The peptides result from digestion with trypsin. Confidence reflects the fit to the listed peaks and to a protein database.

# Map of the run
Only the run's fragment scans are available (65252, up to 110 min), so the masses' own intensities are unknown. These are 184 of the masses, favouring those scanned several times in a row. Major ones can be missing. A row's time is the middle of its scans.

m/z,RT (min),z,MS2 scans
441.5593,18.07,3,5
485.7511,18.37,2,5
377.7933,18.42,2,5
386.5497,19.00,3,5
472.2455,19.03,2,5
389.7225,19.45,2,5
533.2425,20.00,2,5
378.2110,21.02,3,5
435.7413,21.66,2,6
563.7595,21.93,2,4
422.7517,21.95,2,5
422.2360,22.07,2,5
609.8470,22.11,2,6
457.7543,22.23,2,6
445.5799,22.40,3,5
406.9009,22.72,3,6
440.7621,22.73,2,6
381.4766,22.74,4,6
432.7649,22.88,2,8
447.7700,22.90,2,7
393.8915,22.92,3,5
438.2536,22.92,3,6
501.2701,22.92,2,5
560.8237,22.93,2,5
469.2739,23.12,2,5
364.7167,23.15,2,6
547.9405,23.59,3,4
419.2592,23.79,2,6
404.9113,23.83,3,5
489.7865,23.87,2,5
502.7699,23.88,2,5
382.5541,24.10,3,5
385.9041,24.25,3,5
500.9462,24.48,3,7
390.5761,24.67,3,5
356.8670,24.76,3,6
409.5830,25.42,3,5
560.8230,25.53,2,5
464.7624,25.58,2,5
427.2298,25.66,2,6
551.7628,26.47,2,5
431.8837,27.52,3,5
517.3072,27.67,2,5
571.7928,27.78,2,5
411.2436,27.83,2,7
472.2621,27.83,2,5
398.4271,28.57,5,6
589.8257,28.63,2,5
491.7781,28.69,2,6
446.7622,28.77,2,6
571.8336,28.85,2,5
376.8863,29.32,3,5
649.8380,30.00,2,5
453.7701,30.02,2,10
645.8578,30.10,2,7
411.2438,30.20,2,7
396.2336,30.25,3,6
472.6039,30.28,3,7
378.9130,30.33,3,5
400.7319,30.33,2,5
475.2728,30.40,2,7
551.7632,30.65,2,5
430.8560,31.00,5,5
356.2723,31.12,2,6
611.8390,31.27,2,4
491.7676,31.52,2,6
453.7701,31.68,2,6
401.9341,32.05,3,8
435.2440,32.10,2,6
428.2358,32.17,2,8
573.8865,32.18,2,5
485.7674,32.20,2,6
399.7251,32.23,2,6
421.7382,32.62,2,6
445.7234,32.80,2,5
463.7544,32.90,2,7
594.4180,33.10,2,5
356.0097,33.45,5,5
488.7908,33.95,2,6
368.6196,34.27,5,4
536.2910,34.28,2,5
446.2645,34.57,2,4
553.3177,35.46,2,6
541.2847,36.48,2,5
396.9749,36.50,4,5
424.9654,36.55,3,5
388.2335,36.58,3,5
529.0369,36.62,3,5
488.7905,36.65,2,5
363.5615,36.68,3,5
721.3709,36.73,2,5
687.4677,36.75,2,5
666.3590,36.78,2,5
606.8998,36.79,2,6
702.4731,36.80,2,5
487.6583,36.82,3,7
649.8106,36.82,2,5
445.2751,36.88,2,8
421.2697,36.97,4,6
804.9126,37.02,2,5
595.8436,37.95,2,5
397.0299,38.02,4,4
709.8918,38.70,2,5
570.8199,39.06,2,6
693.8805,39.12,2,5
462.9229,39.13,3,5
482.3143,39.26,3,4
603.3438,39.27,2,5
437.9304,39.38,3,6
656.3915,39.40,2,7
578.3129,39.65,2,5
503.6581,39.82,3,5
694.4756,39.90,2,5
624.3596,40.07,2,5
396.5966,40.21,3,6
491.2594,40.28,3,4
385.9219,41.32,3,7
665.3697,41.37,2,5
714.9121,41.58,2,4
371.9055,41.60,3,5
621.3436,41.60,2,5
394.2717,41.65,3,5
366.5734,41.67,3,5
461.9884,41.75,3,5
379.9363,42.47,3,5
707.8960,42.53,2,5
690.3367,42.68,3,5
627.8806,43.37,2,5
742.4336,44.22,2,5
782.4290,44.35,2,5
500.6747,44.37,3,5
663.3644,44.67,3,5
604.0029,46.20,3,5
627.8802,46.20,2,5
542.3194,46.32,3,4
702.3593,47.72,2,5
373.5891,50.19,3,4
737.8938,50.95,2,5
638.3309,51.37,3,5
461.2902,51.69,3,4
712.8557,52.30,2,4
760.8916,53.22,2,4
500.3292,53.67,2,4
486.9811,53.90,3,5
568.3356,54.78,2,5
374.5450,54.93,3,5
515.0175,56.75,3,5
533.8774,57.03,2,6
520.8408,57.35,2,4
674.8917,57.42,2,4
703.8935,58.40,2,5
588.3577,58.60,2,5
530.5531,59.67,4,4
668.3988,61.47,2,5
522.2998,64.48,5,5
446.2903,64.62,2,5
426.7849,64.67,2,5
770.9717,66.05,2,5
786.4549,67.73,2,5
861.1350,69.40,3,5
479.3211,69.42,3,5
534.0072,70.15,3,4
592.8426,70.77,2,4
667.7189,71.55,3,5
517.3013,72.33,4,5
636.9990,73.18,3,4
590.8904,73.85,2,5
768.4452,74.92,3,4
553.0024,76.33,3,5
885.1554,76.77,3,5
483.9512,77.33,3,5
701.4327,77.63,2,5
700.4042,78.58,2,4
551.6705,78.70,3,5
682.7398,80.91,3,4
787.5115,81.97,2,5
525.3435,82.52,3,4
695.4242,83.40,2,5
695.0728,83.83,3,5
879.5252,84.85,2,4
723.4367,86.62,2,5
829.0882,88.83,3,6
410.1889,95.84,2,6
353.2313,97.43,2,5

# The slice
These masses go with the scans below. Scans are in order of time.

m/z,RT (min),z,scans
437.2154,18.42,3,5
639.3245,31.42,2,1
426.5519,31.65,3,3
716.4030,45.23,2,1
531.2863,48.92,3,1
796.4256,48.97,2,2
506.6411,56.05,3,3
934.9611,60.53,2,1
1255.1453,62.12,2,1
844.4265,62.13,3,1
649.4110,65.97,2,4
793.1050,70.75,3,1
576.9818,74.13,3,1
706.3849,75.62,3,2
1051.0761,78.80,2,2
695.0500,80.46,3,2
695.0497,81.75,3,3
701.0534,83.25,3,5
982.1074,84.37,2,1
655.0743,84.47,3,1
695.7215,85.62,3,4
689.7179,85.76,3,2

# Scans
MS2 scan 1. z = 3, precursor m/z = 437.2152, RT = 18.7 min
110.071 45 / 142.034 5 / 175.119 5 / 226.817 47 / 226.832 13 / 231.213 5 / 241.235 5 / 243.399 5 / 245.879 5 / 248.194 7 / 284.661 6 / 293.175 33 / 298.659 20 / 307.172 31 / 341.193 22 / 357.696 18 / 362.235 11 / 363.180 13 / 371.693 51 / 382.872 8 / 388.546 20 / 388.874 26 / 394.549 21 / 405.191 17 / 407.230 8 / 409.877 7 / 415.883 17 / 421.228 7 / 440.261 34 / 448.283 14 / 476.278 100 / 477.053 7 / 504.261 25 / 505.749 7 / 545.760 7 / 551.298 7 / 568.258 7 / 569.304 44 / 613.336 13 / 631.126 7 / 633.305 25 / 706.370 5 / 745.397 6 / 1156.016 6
Leading candidate: (+304.21)-GNHEVM(+15.99)M(+15.99)R
Probability correct: 99%
Fragment annotation:
b2+ 476.278
b4++ 371.693
Imm-H 110.071
b3++ 307.172
y5-CH4SO+ 633.305
y4-CH4SO+ 504.261
b3-NH3++ 298.659
y3-CH4SO+ 405.191
precursor-CH4SO+++ 415.883
a2+ 448.283
b3+ 613.336
b4-NH3++ 363.180
b1+ 362.235
y4+ 568.258
b5++ 421.228
y1+ 175.119

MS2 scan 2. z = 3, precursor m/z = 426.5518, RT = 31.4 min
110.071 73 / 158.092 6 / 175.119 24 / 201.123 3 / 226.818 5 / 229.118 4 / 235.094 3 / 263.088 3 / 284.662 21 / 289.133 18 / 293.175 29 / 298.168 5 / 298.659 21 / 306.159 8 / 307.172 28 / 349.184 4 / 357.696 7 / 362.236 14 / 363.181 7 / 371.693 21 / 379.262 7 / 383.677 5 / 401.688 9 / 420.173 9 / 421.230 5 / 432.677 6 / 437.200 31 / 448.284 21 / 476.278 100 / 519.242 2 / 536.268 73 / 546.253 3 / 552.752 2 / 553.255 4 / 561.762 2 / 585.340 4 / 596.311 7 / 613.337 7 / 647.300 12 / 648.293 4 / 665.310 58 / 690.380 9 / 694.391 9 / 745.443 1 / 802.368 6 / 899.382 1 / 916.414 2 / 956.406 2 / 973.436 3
Compared with scan 1, this peptide measures about 31.99 Da lighter. Recurring here: scan 1's b1+, b2+, b3+, b3++, b4++, b5++ and y1+. Moved by the same mass: scan 1's y4+ to 536.268.
Leading candidate: (+304.21)-GNHEVMMR
Probability correct: 99%
Fragment annotation:
b2+ 476.278
y4+ 536.268
Imm-H 110.071
y5+ 665.310
y3+ 437.200
b3++ 307.172
y1+ 175.119
b3-NH3++ 298.659
a2+ 448.284
b4++ 371.693
y2-NH3+ 289.133
b1+ 362.236
y5-H2O+ 647.300
y3-NH3+ 420.173
y6++ 401.688
y2+ 306.159
b3+ 613.337
b4-NH3++ 363.181
b3-NH3+ 596.311
y6+ 802.368
y1-NH3+ 158.092
b5++ 421.230
b3-H2O++ 298.168
a3+ 585.340
int EV 229.118
int MM 263.088
int EV-CO 201.123
int MM-CO 235.094
y4-NH3+ 519.242
y7+ 916.414
y7-NH3+ 899.382

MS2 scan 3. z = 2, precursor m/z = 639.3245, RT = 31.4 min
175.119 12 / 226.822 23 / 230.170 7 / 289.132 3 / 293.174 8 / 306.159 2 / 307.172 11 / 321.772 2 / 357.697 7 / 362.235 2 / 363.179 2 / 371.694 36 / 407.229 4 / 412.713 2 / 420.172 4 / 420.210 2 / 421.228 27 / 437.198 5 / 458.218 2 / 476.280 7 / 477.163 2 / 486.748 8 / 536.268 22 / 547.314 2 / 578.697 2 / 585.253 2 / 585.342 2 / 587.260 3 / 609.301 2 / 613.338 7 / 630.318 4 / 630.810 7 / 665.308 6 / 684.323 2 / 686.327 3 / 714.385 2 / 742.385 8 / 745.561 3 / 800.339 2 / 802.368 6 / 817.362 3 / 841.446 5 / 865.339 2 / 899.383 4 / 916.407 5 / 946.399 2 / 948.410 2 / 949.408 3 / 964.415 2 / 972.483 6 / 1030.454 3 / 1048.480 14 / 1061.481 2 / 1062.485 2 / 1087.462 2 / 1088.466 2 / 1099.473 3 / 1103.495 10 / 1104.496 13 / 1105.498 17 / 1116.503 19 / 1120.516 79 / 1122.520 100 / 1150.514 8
The same neutral mass as scan 2, in a different charge state and at about the same time. Recurring here: that scan's b5++, y1+, y2+, y3+, y4+, y5+, y6+ and y7+.
Leading candidate: (+304.21)-GNHEVMMR
Probability correct: 99%
Fragment annotation:
b4++ 371.694
b5++ 421.228
y4+ 536.268
y1+ 175.119
b4+ 742.385
b6++ 486.748
b2+ 476.280
precursor-NH3++ 630.810
b3+ 613.338
y6+ 802.368
b6+ 972.483
y5+ 665.308
b5+ 841.446
y3+ 437.198
y7+ 916.407
y7-NH3+ 899.383
precursor-H2O++ 630.318
y3-NH3+ 420.172
y2-NH3+ 289.132
y2+ 306.159
a3+ 585.342
b4-NH3++ 363.179
b5-NH3++ 412.713
b1+ 362.235
a4+ 714.385

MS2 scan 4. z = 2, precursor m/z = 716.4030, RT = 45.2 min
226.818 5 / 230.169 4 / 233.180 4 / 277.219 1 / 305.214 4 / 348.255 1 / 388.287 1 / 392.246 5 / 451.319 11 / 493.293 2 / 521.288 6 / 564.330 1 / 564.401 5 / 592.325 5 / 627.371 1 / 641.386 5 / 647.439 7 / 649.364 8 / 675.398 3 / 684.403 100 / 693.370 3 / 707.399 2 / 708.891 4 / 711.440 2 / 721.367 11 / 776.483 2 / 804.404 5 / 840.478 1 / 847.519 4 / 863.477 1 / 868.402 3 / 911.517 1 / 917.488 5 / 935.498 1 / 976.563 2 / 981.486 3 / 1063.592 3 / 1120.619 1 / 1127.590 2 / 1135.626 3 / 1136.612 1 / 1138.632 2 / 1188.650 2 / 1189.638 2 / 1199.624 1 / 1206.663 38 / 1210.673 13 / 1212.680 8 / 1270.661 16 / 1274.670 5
Leading candidate: (+304.21)-SEAEM(+15.99)LK(+304.21)
Probability correct: 99%
Fragment annotation:
precursor-CH4SO++ 684.403
y1+ 451.319
b4+ 721.367
y3-CH4SO+ 647.439
b2+ 521.288
b5-CH4SO+ 804.404
y2+ 564.401
b3+ 592.325
b6-CH4SO+ 917.488
b1+ 392.246
intact tag 305.214
y5-CH4SO+ 847.519
b5+ 868.402
a4+ 693.370
b6+ 981.486
y4-CH4SO+ 776.483
y6-CH4SO+ 976.563
precursor-H2O++ 707.399
y3+ 711.440
a2+ 493.293
y5+ 911.517
y4+ 840.478
a3+ 564.330

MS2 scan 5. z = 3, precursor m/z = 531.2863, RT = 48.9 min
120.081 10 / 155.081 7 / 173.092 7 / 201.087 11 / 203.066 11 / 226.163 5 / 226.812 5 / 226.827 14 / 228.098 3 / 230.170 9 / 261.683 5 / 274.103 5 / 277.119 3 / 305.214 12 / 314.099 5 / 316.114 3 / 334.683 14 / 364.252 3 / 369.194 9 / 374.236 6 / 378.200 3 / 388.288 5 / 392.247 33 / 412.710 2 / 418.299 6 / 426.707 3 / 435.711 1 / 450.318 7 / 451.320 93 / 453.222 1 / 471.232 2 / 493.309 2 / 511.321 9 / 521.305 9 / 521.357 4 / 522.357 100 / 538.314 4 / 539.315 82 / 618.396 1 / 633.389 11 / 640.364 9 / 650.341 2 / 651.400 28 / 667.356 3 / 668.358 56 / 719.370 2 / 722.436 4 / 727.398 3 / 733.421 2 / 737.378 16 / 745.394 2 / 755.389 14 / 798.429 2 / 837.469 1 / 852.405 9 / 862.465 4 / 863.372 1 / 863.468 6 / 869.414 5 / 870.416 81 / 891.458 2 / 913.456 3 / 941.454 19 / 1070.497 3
Leading candidate: (+304.21)-SFESDAEAK(+304.21)
Probability correct: 99%
Fragment annotation:
y2+ 522.357
y1+ 451.320
b2+ 539.315
b5+ 870.416
b3+ 668.358
b1+ 392.247
y3+ 651.400
b6+ 941.454
b4-H2O+ 737.378
b4+ 755.389
intact tag 305.214
int SD 203.066
y3-H2O+ 633.389
int AE 201.087
Imm-F 120.081
a2+ 511.321
b5-H2O+ 852.405
a3+ 640.364
b2-H2O+ 521.305
int AE-CO 173.092
y1++ 226.163
y2++ 261.683
int SDA 274.103
y4+ 722.436
a6+ 913.456
b7+ 1070.497
a1+ 364.252
a4+ 727.398
int DAE 316.114
int FE 277.119
b3-H2O+ 650.341
y5+ 837.469

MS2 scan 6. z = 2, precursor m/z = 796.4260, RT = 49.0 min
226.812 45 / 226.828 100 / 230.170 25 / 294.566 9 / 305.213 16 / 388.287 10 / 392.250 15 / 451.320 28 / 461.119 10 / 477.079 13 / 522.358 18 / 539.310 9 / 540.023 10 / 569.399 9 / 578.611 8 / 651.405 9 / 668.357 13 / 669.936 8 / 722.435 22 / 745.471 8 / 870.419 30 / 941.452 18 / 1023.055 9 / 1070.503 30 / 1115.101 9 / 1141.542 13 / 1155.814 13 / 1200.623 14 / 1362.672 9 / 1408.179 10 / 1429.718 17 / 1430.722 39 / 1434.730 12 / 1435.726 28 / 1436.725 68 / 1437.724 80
Same neutral mass as scan 5, in a different charge state and at about the same time. Shared peaks include that scan's b3+, b5+, b6+, b7+, y1+, y2+, y3+ and y4+.
Leading candidate: (+304.21)-SFESDAEAK(+304.21)
Probability correct: 99%
Fragment annotation:
b7+ 1070.503
b5+ 870.419
y1+ 451.320
y4+ 722.435
b6+ 941.452
y2+ 522.358
intact tag 305.213
b1+ 392.250
y8+ 1200.623
b8+ 1141.542
b3+ 668.357
b2+ 539.310
y3+ 651.405

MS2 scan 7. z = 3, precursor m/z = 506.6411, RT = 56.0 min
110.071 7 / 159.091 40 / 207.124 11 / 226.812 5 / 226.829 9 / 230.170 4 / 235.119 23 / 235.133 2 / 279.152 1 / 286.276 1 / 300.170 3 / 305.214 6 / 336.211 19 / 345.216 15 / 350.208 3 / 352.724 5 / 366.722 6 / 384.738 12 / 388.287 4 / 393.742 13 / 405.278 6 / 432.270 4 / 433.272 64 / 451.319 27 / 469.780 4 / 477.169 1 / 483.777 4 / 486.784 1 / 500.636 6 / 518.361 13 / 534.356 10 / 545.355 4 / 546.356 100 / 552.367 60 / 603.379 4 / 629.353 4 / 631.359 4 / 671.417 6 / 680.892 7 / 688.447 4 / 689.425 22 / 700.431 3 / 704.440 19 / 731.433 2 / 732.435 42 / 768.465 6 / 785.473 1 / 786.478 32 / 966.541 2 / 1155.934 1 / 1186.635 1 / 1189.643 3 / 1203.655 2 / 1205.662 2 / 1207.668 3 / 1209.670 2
Leading candidate: (+304.21)-QLWPHTK(+304.21)
Probability correct: 99%
Fragment annotation:
b2+ 546.356
b1+ 433.272
y2+ 552.367
b3+ 732.435
Imm-W 159.091
y4+ 786.478
y1+ 451.319
int PH 235.119
y3+ 689.425
a3+ 704.440
y3-H2O++ 336.211
y3++ 345.216
a2+ 518.361
y4++ 393.742
y4-H2O++ 384.738
int PH-CO 207.124
y2-H2O+ 534.356
Imm-H 110.071
y3-H2O+ 671.417
precursor-H2O+++ 500.636
intact tag 305.214
a1+ 405.278
y4-H2O+ 768.465
b5++ 483.777
int LW 300.170
b5+ 966.541
y5++ 486.784

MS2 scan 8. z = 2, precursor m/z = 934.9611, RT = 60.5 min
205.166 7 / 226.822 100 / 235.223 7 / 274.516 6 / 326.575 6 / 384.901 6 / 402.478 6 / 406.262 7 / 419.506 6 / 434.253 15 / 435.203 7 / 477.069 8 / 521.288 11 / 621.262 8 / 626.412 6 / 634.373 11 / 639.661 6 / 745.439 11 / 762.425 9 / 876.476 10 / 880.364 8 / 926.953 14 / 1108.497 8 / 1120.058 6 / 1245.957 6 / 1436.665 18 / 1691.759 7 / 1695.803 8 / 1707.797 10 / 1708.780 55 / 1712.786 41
Leading candidate: (+304.21)-ESLQNIQMGEMER
Probability correct: 99%
Fragment annotation:
b1+ 434.253
b2+ 521.288
b3+ 634.373
b5+ 876.476
b4+ 762.425
y5+ 621.262
y7+ 880.364
a1+ 406.262
y3+ 435.203

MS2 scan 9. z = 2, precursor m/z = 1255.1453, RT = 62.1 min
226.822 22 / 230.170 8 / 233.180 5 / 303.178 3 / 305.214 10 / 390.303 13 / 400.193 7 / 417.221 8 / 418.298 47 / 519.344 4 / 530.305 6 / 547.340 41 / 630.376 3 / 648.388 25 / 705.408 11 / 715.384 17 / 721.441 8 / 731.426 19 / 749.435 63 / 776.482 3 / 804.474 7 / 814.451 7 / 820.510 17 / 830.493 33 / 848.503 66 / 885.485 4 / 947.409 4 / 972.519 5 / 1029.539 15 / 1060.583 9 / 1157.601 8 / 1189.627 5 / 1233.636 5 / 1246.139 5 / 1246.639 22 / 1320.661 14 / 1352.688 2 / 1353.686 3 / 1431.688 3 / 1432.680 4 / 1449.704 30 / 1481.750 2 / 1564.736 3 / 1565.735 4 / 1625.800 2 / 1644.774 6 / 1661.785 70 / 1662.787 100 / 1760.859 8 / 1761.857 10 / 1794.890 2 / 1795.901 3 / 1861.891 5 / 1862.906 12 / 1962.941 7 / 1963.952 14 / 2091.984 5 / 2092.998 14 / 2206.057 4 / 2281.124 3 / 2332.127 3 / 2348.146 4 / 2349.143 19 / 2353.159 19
Leading candidate: (+304.21)-LETTVPDEYQGSAVGQINQR
Probability correct: 99%
Fragment annotation:
y15+ 13C 1662.787
y15+ 1661.785
b5+ 848.503
b4+ 749.435
b1+ 418.298
b2+ 547.340
b5-H2O+ 830.493
y13+ 1449.704
b3+ 648.388
precursor-NH3++ 1246.639
b4-H2O+ 731.426
a5+ 820.510
y6+ 715.384
y10+ 1029.539
y18+ 13C 1963.952
y12+ 1320.661
a1+ 390.303
y16+ 13C 1761.857
intact tag 305.214
b7+ 1060.583
y3+ 417.221
y11+ 1157.601
y16+ 1760.859
a4+ 721.441
y7+ 814.451
y3-NH3+ 400.193
y18+ 1962.941
y4+ 530.305
y9+ 972.519
y19+ 2091.984
b8+ 1189.627
precursor-H2O++ 1246.139
y17+ 1861.891
y8+ 885.485
a2+ 519.344
y13-NH3+ 1432.680
y14+ 13C 1565.735
b3-H2O+ 630.376
b14+ 13C 1795.901
y2+ 303.178
b9+ 13C 1353.686
y14+ 1564.736
y13-H2O+ 1431.688
b14+ 1794.890
b9+ 1352.688

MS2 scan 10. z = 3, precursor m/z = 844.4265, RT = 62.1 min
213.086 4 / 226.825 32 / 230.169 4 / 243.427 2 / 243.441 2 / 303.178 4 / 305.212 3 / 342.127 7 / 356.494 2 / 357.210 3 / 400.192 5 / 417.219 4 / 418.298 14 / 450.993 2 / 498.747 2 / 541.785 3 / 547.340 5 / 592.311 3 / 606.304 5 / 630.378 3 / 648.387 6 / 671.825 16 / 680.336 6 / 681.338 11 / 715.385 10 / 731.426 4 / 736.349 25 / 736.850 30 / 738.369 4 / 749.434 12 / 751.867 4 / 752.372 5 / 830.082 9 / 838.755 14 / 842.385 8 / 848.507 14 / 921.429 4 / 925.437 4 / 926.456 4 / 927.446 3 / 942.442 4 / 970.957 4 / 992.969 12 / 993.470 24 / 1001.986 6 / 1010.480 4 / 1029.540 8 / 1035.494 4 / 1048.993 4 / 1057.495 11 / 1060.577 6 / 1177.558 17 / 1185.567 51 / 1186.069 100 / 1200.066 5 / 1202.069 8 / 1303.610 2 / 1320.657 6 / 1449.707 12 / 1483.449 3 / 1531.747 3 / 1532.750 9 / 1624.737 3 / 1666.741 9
Compared with scan 9, this peptide measures about 21.98 Da heavier. The peaks in common include scan 9's b4+, b5+, b7+, y2+, y3+, y6+, y10+ and y12+.
Leading candidate: (+304.21)-LETTVPDEYQGSAVGQINQR with a sodium ion in place of a proton (+21.982 Da) (unlocalised)
Probability correct: 90%
Fragment annotation:
y13++ 13C 736.850
y13++ 736.349
y18++ 13C 993.470
precursor-NH3+++ 838.755
b1+ 418.298
b5+ 848.507
y18++ 992.969
b4+ 749.434
y19++ 1057.495
y6+ 715.385
y15-NH3+ 1666.741
y10+ 1029.540
y15++ 842.385
b7+ 1060.577
y12+ 1320.657
b3+ 648.387
y3-NH3+ 400.192
b2+ 547.340
b4-H2O+ 731.426
y3+ 417.219
y17++ 942.442
y2+ 303.178
intact tag 305.212
b3-H2O+ 630.378

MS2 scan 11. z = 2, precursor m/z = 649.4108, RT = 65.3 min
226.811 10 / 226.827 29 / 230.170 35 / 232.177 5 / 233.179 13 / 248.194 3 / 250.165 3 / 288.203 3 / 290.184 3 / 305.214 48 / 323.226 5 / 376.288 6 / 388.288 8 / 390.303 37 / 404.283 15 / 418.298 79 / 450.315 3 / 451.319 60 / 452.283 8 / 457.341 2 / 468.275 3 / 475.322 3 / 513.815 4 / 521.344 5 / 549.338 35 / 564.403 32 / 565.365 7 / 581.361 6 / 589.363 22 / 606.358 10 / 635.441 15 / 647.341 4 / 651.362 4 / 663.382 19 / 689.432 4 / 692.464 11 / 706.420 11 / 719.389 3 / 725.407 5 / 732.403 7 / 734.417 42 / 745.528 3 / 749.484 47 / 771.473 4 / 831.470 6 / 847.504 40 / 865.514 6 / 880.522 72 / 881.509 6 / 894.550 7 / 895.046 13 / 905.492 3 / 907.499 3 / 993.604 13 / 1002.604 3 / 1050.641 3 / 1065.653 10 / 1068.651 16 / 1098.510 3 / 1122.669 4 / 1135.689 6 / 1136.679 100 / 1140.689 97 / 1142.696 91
Leading candidate: (+304.21)-IMGGALK(+304.21)
Probability correct: 99%
Fragment annotation:
b1+ 418.298
y6+ 880.522
y1+ 451.319
intact tag 305.214
y5+ 749.484
b5+ 734.417
b6+ 847.504
a1+ 390.303
b2+ 549.338
y2+ 564.403
b4+ 663.382
y3+ 635.441
a5+ 706.420
y4+ 692.464
b3+ 606.358
a2+ 521.344

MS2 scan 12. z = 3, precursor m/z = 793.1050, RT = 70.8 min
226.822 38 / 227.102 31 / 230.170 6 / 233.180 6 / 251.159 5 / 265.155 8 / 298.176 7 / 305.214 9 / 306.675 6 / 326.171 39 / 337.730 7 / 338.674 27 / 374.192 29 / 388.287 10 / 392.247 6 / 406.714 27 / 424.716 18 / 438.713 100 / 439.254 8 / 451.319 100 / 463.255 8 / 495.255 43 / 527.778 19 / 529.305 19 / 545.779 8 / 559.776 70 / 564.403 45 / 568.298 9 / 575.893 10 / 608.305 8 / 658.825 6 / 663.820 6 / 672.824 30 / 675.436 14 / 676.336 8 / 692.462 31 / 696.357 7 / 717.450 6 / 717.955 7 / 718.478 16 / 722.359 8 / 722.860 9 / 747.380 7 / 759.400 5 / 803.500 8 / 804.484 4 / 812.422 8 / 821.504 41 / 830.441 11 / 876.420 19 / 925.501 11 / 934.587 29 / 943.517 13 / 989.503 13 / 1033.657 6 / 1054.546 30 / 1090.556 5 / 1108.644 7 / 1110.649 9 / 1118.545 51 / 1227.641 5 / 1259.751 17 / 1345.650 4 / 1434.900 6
Leading candidate: (+304.21)-SHM(+15.99)AELEPEVLEQIK(+304.21)
Probability correct: 99%
Fragment annotation:
b5++ 438.713
y1+ 451.319
b7++ 559.776
b7+ 1118.545
y2+ 564.403
b6++ 495.255
y4+ 821.504
int PEV 326.171
int EP 227.102
y3+ 692.462
b7-CH4SO+ 1054.546
b9++ 672.824
b4++ 374.192
y5+ 934.587
b3++ 338.674
b2+ 529.305
b5+ 876.420
y8+ 1259.751
y3-NH3+ 675.436
b6+ 989.503
b6-CH4SO+ 925.501
int PEVLE 568.298
intact tag 305.214
b10++ 13C 722.860
b5-CH4SO+ 812.422
b3+ 676.336
b10++ 722.359
y4-H2O+ 803.500
int PEVL 439.254
b2++ 265.155
b8++ 608.305
int PEVLEQ 696.357
b4+ 747.380
b1+ 392.247
y6+ 1033.657
b9-H2O++ 663.820
a7+ 1090.556
y4-NH3+ 804.484
Probable second peptide in the scan: (+304.21)-YSGFALPADK(+304.21)PAVK(+304.21) (3+), giving y4+ 718.478, b4+ 759.400, b5+ 830.441, b6+ 943.517

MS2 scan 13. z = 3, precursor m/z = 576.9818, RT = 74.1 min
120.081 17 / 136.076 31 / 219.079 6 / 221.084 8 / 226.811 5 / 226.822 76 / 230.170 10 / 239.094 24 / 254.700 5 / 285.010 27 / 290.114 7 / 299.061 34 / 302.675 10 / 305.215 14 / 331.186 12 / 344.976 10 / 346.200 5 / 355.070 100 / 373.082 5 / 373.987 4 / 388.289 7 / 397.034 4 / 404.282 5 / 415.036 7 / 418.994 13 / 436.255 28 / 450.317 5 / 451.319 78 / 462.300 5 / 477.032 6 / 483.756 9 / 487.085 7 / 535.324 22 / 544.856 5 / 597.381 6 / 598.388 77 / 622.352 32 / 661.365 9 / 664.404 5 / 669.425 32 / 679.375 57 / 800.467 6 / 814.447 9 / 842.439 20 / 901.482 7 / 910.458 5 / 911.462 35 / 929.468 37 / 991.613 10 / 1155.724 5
Leading candidate: (+304.21)-MVSGYSMAFK(+304.21)
Probability correct: 99%
Fragment annotation:
y1+ 451.319
y2+ 598.388
b4+ 679.375
b6+ 929.468
b6-H2O+ 911.462
b3+ 622.352
y3+ 669.425
Imm-Y 136.076
b1+ 436.255
b2+ 535.324
b5+ 842.439
Imm-F 120.081
intact tag 305.215
a5+ 814.447
b4-H2O+ 661.365
int SMA 290.114
a6+ 901.482
int SM 219.079
y4+ 800.467

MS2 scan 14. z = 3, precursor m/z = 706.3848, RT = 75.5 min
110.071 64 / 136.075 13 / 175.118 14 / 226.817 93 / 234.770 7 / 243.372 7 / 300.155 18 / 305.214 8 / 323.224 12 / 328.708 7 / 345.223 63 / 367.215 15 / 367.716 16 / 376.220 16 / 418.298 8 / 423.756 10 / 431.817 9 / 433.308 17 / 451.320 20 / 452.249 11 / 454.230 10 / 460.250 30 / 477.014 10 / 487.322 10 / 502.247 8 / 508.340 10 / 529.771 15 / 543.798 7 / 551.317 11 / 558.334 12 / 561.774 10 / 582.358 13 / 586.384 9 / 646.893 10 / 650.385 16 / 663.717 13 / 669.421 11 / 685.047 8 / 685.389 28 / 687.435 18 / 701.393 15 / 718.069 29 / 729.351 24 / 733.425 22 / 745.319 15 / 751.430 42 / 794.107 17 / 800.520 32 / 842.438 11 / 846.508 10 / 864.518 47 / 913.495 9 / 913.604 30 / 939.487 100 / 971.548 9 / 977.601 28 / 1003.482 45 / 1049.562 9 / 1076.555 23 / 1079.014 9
Leading candidate: (+304.21)-M(+15.99)VVTLIHPIAM(+15.99)DDGLR
Probability correct: 99%
Fragment annotation:
y9-CH4SO+ 939.487
Imm-H 110.071
y3+ 345.223
b5+ 864.518
y9+ 1003.482
b4+ 751.430
b5-CH4SO+ 800.520
y4+ 460.250
b6-CH4SO+ 913.604
b6+ 977.601
y7-CH4SO+ 729.351
b4-H2O+ 733.425
b4-CH4SO+ 687.435
b3+ 650.385
y1+ 175.118
b1+ 452.249
y8-CH4SO+ 842.438
b2+ 551.317
b5-H2O+ 846.508
y10-H2O++ 561.774
b2-CH4SO+ 487.322
b3-CH4SO+ 586.384
intact tag 305.214
precursor-CH4SO+++ 685.047
y9++ 502.247

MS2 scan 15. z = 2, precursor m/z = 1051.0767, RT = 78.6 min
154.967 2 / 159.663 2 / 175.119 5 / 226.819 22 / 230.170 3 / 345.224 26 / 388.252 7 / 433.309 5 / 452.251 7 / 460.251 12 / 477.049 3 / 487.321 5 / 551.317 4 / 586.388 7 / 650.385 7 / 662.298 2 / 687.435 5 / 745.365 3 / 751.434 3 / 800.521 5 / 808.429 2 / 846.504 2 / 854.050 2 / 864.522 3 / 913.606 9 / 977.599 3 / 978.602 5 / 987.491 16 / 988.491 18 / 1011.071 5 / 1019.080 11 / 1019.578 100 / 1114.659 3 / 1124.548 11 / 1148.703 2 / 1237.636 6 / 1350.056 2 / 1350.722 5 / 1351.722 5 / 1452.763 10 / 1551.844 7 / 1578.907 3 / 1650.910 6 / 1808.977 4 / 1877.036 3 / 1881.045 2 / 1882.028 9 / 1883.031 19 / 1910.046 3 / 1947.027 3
Against scan 14, the neutral mass is about 15.99 Da lighter. Recurring here: that scan's b2+, b3+, b4+, b5+, b6+, y1+, y3+ and y4+. Moved by the same mass: that scan's y9+ to 987.491.
Leading candidate: (+304.21)-M(+15.99)VVTLIHPIAMDDGLR
Probability correct: 99%
Fragment annotation:
y3+ 345.224
y9+ 13C 988.491
y9+ 987.491
y4+ 460.251
precursor-CH4SO++ 1019.080
y10+ 1124.548
b6-CH4SO+ 913.606
b3-CH4SO+ 586.388
b1+ 452.251
b3+ 650.385
y11+ 1237.636
b2-CH4SO+ 487.321
y12+ 13C 1351.722
y12+ 1350.722
b5-CH4SO+ 800.521
b4-CH4SO+ 687.435
y1+ 175.119
b2+ 551.317
b4+ 751.434
b5+ 864.522
b6+ 977.599
b7+ 1114.659
b5-H2O+ 846.504

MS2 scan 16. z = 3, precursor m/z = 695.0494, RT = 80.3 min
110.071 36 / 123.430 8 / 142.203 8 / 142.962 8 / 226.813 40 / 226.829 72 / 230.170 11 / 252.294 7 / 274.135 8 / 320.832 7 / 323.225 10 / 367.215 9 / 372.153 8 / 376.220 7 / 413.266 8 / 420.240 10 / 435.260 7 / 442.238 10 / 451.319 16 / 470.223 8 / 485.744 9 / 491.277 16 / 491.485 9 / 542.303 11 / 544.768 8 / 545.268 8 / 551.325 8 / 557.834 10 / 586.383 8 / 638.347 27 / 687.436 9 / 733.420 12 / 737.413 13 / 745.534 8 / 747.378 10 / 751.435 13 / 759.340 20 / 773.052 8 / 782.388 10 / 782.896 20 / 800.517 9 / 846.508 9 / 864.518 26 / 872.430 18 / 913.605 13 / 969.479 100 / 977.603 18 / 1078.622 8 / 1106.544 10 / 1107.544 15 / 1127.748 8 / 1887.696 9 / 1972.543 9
Against scan 15, this peptide measures about 18.01 Da lighter. Shared peaks include that scan's b2+, b4+, b5+ and b6+. Moved by the same mass: that scan's y4+ to 442.238, y9+ to 969.479, y10+ to 1106.544.
Leading candidate: (+304.21)-M(+15.99)VVTLIHPIAMDD(-18.01)GLR
Probability correct: 75%
Alternative assignments: (+304.21)-M(+15.99)VVTLIHPIAMD(-18.01)DGLR (confidence 10%)
The doubt is over which residue is modified.
Fragment annotation (best match):
y9+ 969.479
Imm-H 110.071
b5+ 864.518
y7+ 759.340
y8+ 872.430
b6+ 977.603
b4+ 751.435
b6-CH4SO+ 913.605
b4-H2O+ 733.420
y10+ 1106.544
y4+ 442.238
b7++ 557.834
b5-CH4SO+ 800.517
b4-CH4SO+ 687.436
b5-H2O+ 846.508
b2+ 551.325
y10-NH3++ 545.268
y10-H2O++ 544.768

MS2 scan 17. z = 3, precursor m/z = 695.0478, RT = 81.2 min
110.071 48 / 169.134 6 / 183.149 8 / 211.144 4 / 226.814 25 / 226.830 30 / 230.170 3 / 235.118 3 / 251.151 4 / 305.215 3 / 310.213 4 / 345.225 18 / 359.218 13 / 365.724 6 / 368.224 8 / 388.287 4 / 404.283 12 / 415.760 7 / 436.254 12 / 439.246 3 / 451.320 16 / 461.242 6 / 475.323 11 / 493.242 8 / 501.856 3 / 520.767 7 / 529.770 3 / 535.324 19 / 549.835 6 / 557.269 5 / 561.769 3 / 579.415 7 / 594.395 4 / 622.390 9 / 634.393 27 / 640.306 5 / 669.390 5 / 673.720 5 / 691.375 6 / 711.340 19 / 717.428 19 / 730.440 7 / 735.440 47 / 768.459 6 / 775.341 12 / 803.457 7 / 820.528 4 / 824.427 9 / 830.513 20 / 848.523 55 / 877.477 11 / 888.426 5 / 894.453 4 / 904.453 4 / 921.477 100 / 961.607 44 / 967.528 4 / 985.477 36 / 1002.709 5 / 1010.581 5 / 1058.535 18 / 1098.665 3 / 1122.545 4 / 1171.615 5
Leading candidate: (+304.21)-MVVTLIHPIAM(+15.99)D(-18.01)DGLR
Probability correct: 45%
Alternative assignments: (+304.21)-MVVTLIHPIAM(+15.99)DD(-18.01)GLR (confidence 45%)
The doubt is over which residue is modified.
Fragment annotation (best match):
y9-CH4SO+ 921.477
b5+ 848.523
Imm-H 110.071
b4+ 735.440
b6+ 961.607
y9+ 985.477
b3+ 634.393
b5-H2O+ 830.513
b2+ 535.324
b4-H2O+ 717.428
y7-CH4SO+ 711.340
y3+ 345.225
y10-CH4SO+ 1058.535
b1+ 436.254
y7+ 775.341
y8-CH4SO+ 824.427
y9++ 493.242
int PI-CO 183.149
b7++ 549.835
y9-CH4SO++ 461.242
precursor-CH4SO+++ 673.720
y11-CH4SO+ 1171.615
y6-CH4SO+ 640.306
y5+ 557.269
y8+ 888.426
y10+ 1122.545
a5+ 820.528
int PI 211.144
int IH 251.151
intact tag 305.215
y10++ 561.769
b7+ 1098.665
y10-CH4SO++ 529.770
int HP 235.118

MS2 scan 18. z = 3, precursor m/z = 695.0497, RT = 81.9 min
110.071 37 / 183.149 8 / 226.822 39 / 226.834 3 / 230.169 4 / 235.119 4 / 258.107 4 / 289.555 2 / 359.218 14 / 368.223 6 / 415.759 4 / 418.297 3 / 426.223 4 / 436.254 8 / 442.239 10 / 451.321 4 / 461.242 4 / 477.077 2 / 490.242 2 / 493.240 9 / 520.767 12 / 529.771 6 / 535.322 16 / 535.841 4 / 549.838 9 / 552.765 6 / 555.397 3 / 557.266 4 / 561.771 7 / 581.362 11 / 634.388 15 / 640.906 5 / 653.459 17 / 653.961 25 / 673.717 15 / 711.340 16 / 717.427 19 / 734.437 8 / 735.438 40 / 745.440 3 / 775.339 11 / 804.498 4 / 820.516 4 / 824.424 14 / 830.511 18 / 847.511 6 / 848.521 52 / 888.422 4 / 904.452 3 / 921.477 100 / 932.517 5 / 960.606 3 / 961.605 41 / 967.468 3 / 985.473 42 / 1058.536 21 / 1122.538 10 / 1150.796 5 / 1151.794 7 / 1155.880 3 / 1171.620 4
Leading candidate: (+304.21)-MVVTLIHPIAM(+15.99)DD(-18.01)GLR
Probability correct: 75%
Alternative assignments: (+304.21)-MVVTLIHPIAM(+15.99)D(-18.01)DGLR (confidence 5%)
The doubt is over which residue is modified.
Fragment annotation (best match):
y9-CH4SO+ 921.477
b5+ 848.521
y9+ 985.473
b6+ 961.605
b4+ 735.438
Imm-H 110.071
y10-CH4SO+ 1058.536
b4-H2O+ 717.427
b5-H2O+ 830.511
b2+ 535.322
y7-CH4SO+ 711.340
b3+ 634.388
precursor-CH4SO+++ 673.717
y8-CH4SO+ 824.424
y7+ 775.339
y4+ 442.239
y10+ 1122.538
b7++ 549.838
y9++ 493.240
b1+ 436.254
y10++ 561.771
y10-CH4SO++ 529.771
y10-H2O++ 552.765
y8+ 888.422
y5+ 557.266
y9-CH4SO++ 461.242
y11-CH4SO+ 1171.620
int HP 235.119
y9-H2O+ 967.468

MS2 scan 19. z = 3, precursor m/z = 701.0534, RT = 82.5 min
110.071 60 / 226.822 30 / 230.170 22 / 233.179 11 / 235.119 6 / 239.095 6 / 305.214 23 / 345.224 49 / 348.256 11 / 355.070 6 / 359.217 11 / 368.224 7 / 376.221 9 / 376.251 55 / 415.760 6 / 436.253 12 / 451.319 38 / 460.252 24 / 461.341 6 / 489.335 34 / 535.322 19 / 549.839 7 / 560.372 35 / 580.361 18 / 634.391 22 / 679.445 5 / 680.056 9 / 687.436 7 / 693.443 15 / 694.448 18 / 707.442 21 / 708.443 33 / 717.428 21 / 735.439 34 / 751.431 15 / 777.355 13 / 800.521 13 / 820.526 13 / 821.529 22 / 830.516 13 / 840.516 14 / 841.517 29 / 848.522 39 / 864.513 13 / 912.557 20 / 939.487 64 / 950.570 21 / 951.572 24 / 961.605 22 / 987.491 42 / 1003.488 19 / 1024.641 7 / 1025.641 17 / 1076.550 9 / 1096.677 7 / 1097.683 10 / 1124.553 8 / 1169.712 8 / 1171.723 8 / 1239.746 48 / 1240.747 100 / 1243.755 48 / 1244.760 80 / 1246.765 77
Relative to scan 14, this peptide measures about 15.99 Da lighter. Recurring here: scan 14's y3+, y4+ and y9+. Moved by the same mass: scan 14's b1+ to 436.253, b2+ to 535.322, b3+ to 634.391, b4+ to 735.439, b5+ to 848.522.
Leading candidate: (+304.21)-MVVTLIHPIAM(+15.99)DDGLR
Probability correct: 98%
Fragment annotation:
y9-CH4SO+ 939.487
Imm-H 110.071
y3+ 345.224
b5+ 848.522
b4+ 735.439
y4+ 460.252
intact tag 305.214
b3+ 634.391
b6+ 961.605
b4-H2O+ 717.428
a4+ 707.442
y9+ 1003.488
b2+ 535.322
b5-H2O+ 830.516
a5+ 820.526
b1+ 436.253
y10-CH4SO+ 1076.550
b7++ 549.839

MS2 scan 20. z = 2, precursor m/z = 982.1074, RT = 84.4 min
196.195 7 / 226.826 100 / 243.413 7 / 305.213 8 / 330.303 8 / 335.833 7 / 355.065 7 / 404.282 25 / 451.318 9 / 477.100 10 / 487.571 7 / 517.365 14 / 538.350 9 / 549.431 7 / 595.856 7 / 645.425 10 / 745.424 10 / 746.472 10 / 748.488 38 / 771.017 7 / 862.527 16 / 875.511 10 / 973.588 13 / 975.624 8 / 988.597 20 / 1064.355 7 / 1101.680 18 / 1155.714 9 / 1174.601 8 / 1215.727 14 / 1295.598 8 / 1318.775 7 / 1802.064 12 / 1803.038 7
Leading candidate: (+304.21)-VIQTELLNPLSK(+304.21)
Probability correct: 99%
Fragment annotation:
y4+ 748.488
b1+ 404.282
b6+ 988.597
b7+ 1101.680
y5+ 862.527
b2+ 517.365
b8+ 1215.727
precursor-NH3++ 973.588
b5+ 875.511
b3+ 645.425
b4+ 746.472
y1+ 451.318
y2+ 538.350
intact tag 305.213
y6+ 975.624
y9+ 1318.775

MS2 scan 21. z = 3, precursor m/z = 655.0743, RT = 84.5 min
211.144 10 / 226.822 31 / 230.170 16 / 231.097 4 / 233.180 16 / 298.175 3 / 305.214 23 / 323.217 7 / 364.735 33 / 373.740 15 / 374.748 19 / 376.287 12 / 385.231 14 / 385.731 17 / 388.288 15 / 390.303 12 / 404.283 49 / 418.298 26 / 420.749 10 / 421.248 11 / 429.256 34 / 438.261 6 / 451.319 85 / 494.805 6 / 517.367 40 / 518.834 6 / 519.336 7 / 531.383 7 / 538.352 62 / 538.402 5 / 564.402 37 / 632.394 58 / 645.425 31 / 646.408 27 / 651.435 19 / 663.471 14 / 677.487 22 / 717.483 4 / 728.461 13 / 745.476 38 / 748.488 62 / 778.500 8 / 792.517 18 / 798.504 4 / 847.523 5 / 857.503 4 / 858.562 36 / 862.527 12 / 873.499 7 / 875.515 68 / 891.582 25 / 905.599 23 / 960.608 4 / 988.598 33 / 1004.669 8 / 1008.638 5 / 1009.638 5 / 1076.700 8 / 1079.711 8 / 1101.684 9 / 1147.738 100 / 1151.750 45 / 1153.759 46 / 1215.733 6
Same neutral mass as scan 20, in a different charge state and at about the same time. Shared peaks include that scan's b5+, b6+, b7+, b8+, y1+, y2+, y4+ and y5+.
Leading candidate: (+304.21)-VIQTELLNPLSK(+304.21)
Probability correct: 99%
Fragment annotation:
y1+ 451.319
b5+ 875.515
y2+ 538.352
y4+ 748.488
b1+ 404.283
b2+ 517.367
b6+ 988.598
b3+ 645.425
intact tag 305.214
y4++ 374.748
y3+ 651.435
b4-H2O+ 728.461
a1+ 376.287
y5+ 862.527
b7+ 1101.684
b8+ 1215.733
a5+ 847.523
b5-H2O+ 857.503
a6+ 960.608
int PLS 298.175

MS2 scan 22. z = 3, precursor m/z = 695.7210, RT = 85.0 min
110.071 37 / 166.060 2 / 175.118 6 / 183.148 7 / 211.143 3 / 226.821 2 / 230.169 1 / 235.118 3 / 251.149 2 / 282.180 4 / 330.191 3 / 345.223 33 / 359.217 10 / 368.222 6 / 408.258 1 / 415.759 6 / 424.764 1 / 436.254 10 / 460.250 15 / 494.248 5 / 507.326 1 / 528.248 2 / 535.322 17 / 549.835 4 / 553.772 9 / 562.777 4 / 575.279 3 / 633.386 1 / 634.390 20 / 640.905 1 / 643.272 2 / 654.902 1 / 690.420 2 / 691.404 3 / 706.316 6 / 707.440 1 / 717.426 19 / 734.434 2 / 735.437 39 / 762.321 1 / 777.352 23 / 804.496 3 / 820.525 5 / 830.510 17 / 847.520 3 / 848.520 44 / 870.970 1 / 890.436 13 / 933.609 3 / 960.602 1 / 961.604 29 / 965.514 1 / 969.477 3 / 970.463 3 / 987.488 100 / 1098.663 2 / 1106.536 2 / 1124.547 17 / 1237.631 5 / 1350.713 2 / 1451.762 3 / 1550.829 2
Relative to scan 19, the neutral mass is about 16.00 Da lighter. Recurring here: scan 19's b2+, b3+, b4+, b5+, b6+, b7++, y3+ and y4+. Shifted by that mass: scan 19's y9+ to 987.488.
Leading candidate: (+304.21)-MVVTLIHPIAMDDGLR
Probability correct: 99%
Fragment annotation:
y9+ 987.488
b5+ 848.520
b4+ 735.437
Imm-H 110.071
y3+ 345.223
b6+ 961.604
y7+ 777.352
b3+ 634.390
b4-H2O+ 717.426
b2+ 535.322
b5-H2O+ 830.510
y10+ 1124.547
y4+ 460.250
y8+ 890.436
b1+ 436.254
y10-H2O++ 553.772
int PI-CO 183.148
y1+ 175.118
y6+ 706.316
y11+ 1237.631
y9++ 494.248
a5+ 820.525
b7++ 549.835
y10++ 562.777
int PIA 282.180
a6+ 933.609
y13+ 1451.762
int PI 211.143
int HP 235.118
y9-NH3+ 970.463
y5+ 575.279
y9-H2O+ 969.477
y14+ 1550.829
int PIAMD 528.248
y10-H2O+ 1106.536
int PIAMDD 643.272
y12+ 1350.713
b10++ 690.420
b7+ 1098.663
int IH 251.149
b13++ 870.970
a2+ 507.326
b9++ 654.902
a1+ 408.258
a4+ 707.440

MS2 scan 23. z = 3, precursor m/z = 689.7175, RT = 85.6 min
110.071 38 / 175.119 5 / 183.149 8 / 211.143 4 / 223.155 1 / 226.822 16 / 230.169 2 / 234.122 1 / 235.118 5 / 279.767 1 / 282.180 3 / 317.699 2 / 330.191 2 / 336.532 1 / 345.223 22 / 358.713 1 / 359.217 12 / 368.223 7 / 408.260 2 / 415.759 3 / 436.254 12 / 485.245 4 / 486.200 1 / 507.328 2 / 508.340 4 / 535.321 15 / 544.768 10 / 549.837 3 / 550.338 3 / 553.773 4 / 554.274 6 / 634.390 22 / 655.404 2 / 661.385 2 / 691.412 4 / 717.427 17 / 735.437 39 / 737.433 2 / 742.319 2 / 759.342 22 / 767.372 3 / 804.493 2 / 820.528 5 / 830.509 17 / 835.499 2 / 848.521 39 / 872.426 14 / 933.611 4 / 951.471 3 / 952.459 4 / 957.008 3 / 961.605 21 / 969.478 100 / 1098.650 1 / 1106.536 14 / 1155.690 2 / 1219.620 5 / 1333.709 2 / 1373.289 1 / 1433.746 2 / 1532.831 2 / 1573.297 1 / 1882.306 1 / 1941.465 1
Leading candidate: (+304.21)-MVVTLIHPIAMD(-18.01)DGLR
Probability correct: 45%
Alternative assignments: (+304.21)-MVVTLIHPIAMDD(-18.01)GLR (confidence 45%)
The doubt is over which residue is modified.
Fragment annotation (best match):
y9+ 969.478
b5+ 848.521
b4+ 735.437
Imm-H 110.071
y3+ 345.223
y7+ 759.342
b3+ 634.390
b6+ 961.605
b5-H2O+ 830.509
b4-H2O+ 717.427
b2+ 535.321
y10+ 1106.536
y8+ 872.426
b1+ 436.254
y10-H2O++ 544.768
int PI-CO 183.149
a5+ 820.528
int HP 235.118
y1+ 175.119
y11+ 1219.620
y9-NH3+ 952.459
int PI 211.143
y10++ 553.773
y9++ 485.245
a6+ 933.611
int PIA 282.180
b7++ 13C 550.338
y9-H2O+ 951.471
b7++ 549.837
y13+ 1433.746
a1+ 408.260
y7-NH3+ 742.319
a2+ 507.328
y14+ 1532.831

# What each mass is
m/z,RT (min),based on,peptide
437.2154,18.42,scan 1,(+304.21)-GNHEVM(+15.99)M(+15.99)R
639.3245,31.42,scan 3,(+304.21)-GNHEVMMR
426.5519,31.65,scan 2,(+304.21)-GNHEVMMR
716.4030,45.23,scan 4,(+304.21)-SEAEM(+15.99)LK(+304.21)
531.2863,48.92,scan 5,(+304.21)-SFESDAEAK(+304.21)
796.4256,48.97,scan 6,(+304.21)-SFESDAEAK(+304.21)
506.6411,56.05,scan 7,(+304.21)-QLWPHTK(+304.21)
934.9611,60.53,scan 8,(+304.21)-ESLQNIQMGEMER
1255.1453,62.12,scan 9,(+304.21)-LETTVPDEYQGSAVGQINQR
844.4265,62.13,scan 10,(+304.21)-LETTVPDEYQGSAVGQINQR + a sodium ion in place of a proton (+21.982 Da) (site open)
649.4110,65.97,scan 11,(+304.21)-IMGGALK(+304.21)
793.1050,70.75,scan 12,(+304.21)-SHM(+15.99)AELEPEVLEQIK(+304.21)
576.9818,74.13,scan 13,(+304.21)-MVSGYSMAFK(+304.21)
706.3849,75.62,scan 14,(+304.21)-M(+15.99)VVTLIHPIAM(+15.99)DDGLR
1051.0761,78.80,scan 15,(+304.21)-M(+15.99)VVTLIHPIAMDDGLR
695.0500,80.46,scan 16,(+304.21)-M(+15.99)VVTLIHPIAMDD(-18.01)GLR (site uncertain)
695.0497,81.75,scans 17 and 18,(+304.21)-MVVTLIHPIAM(+15.99)DD(-18.01)GLR (site uncertain)
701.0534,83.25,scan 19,(+304.21)-MVVTLIHPIAM(+15.99)DDGLR
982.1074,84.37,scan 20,(+304.21)-VIQTELLNPLSK(+304.21)
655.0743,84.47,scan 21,(+304.21)-VIQTELLNPLSK(+304.21)
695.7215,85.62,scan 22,(+304.21)-MVVTLIHPIAMDDGLR
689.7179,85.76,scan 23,(+304.21)-MVVTLIHPIAMD(-18.01)DGLR (site uncertain)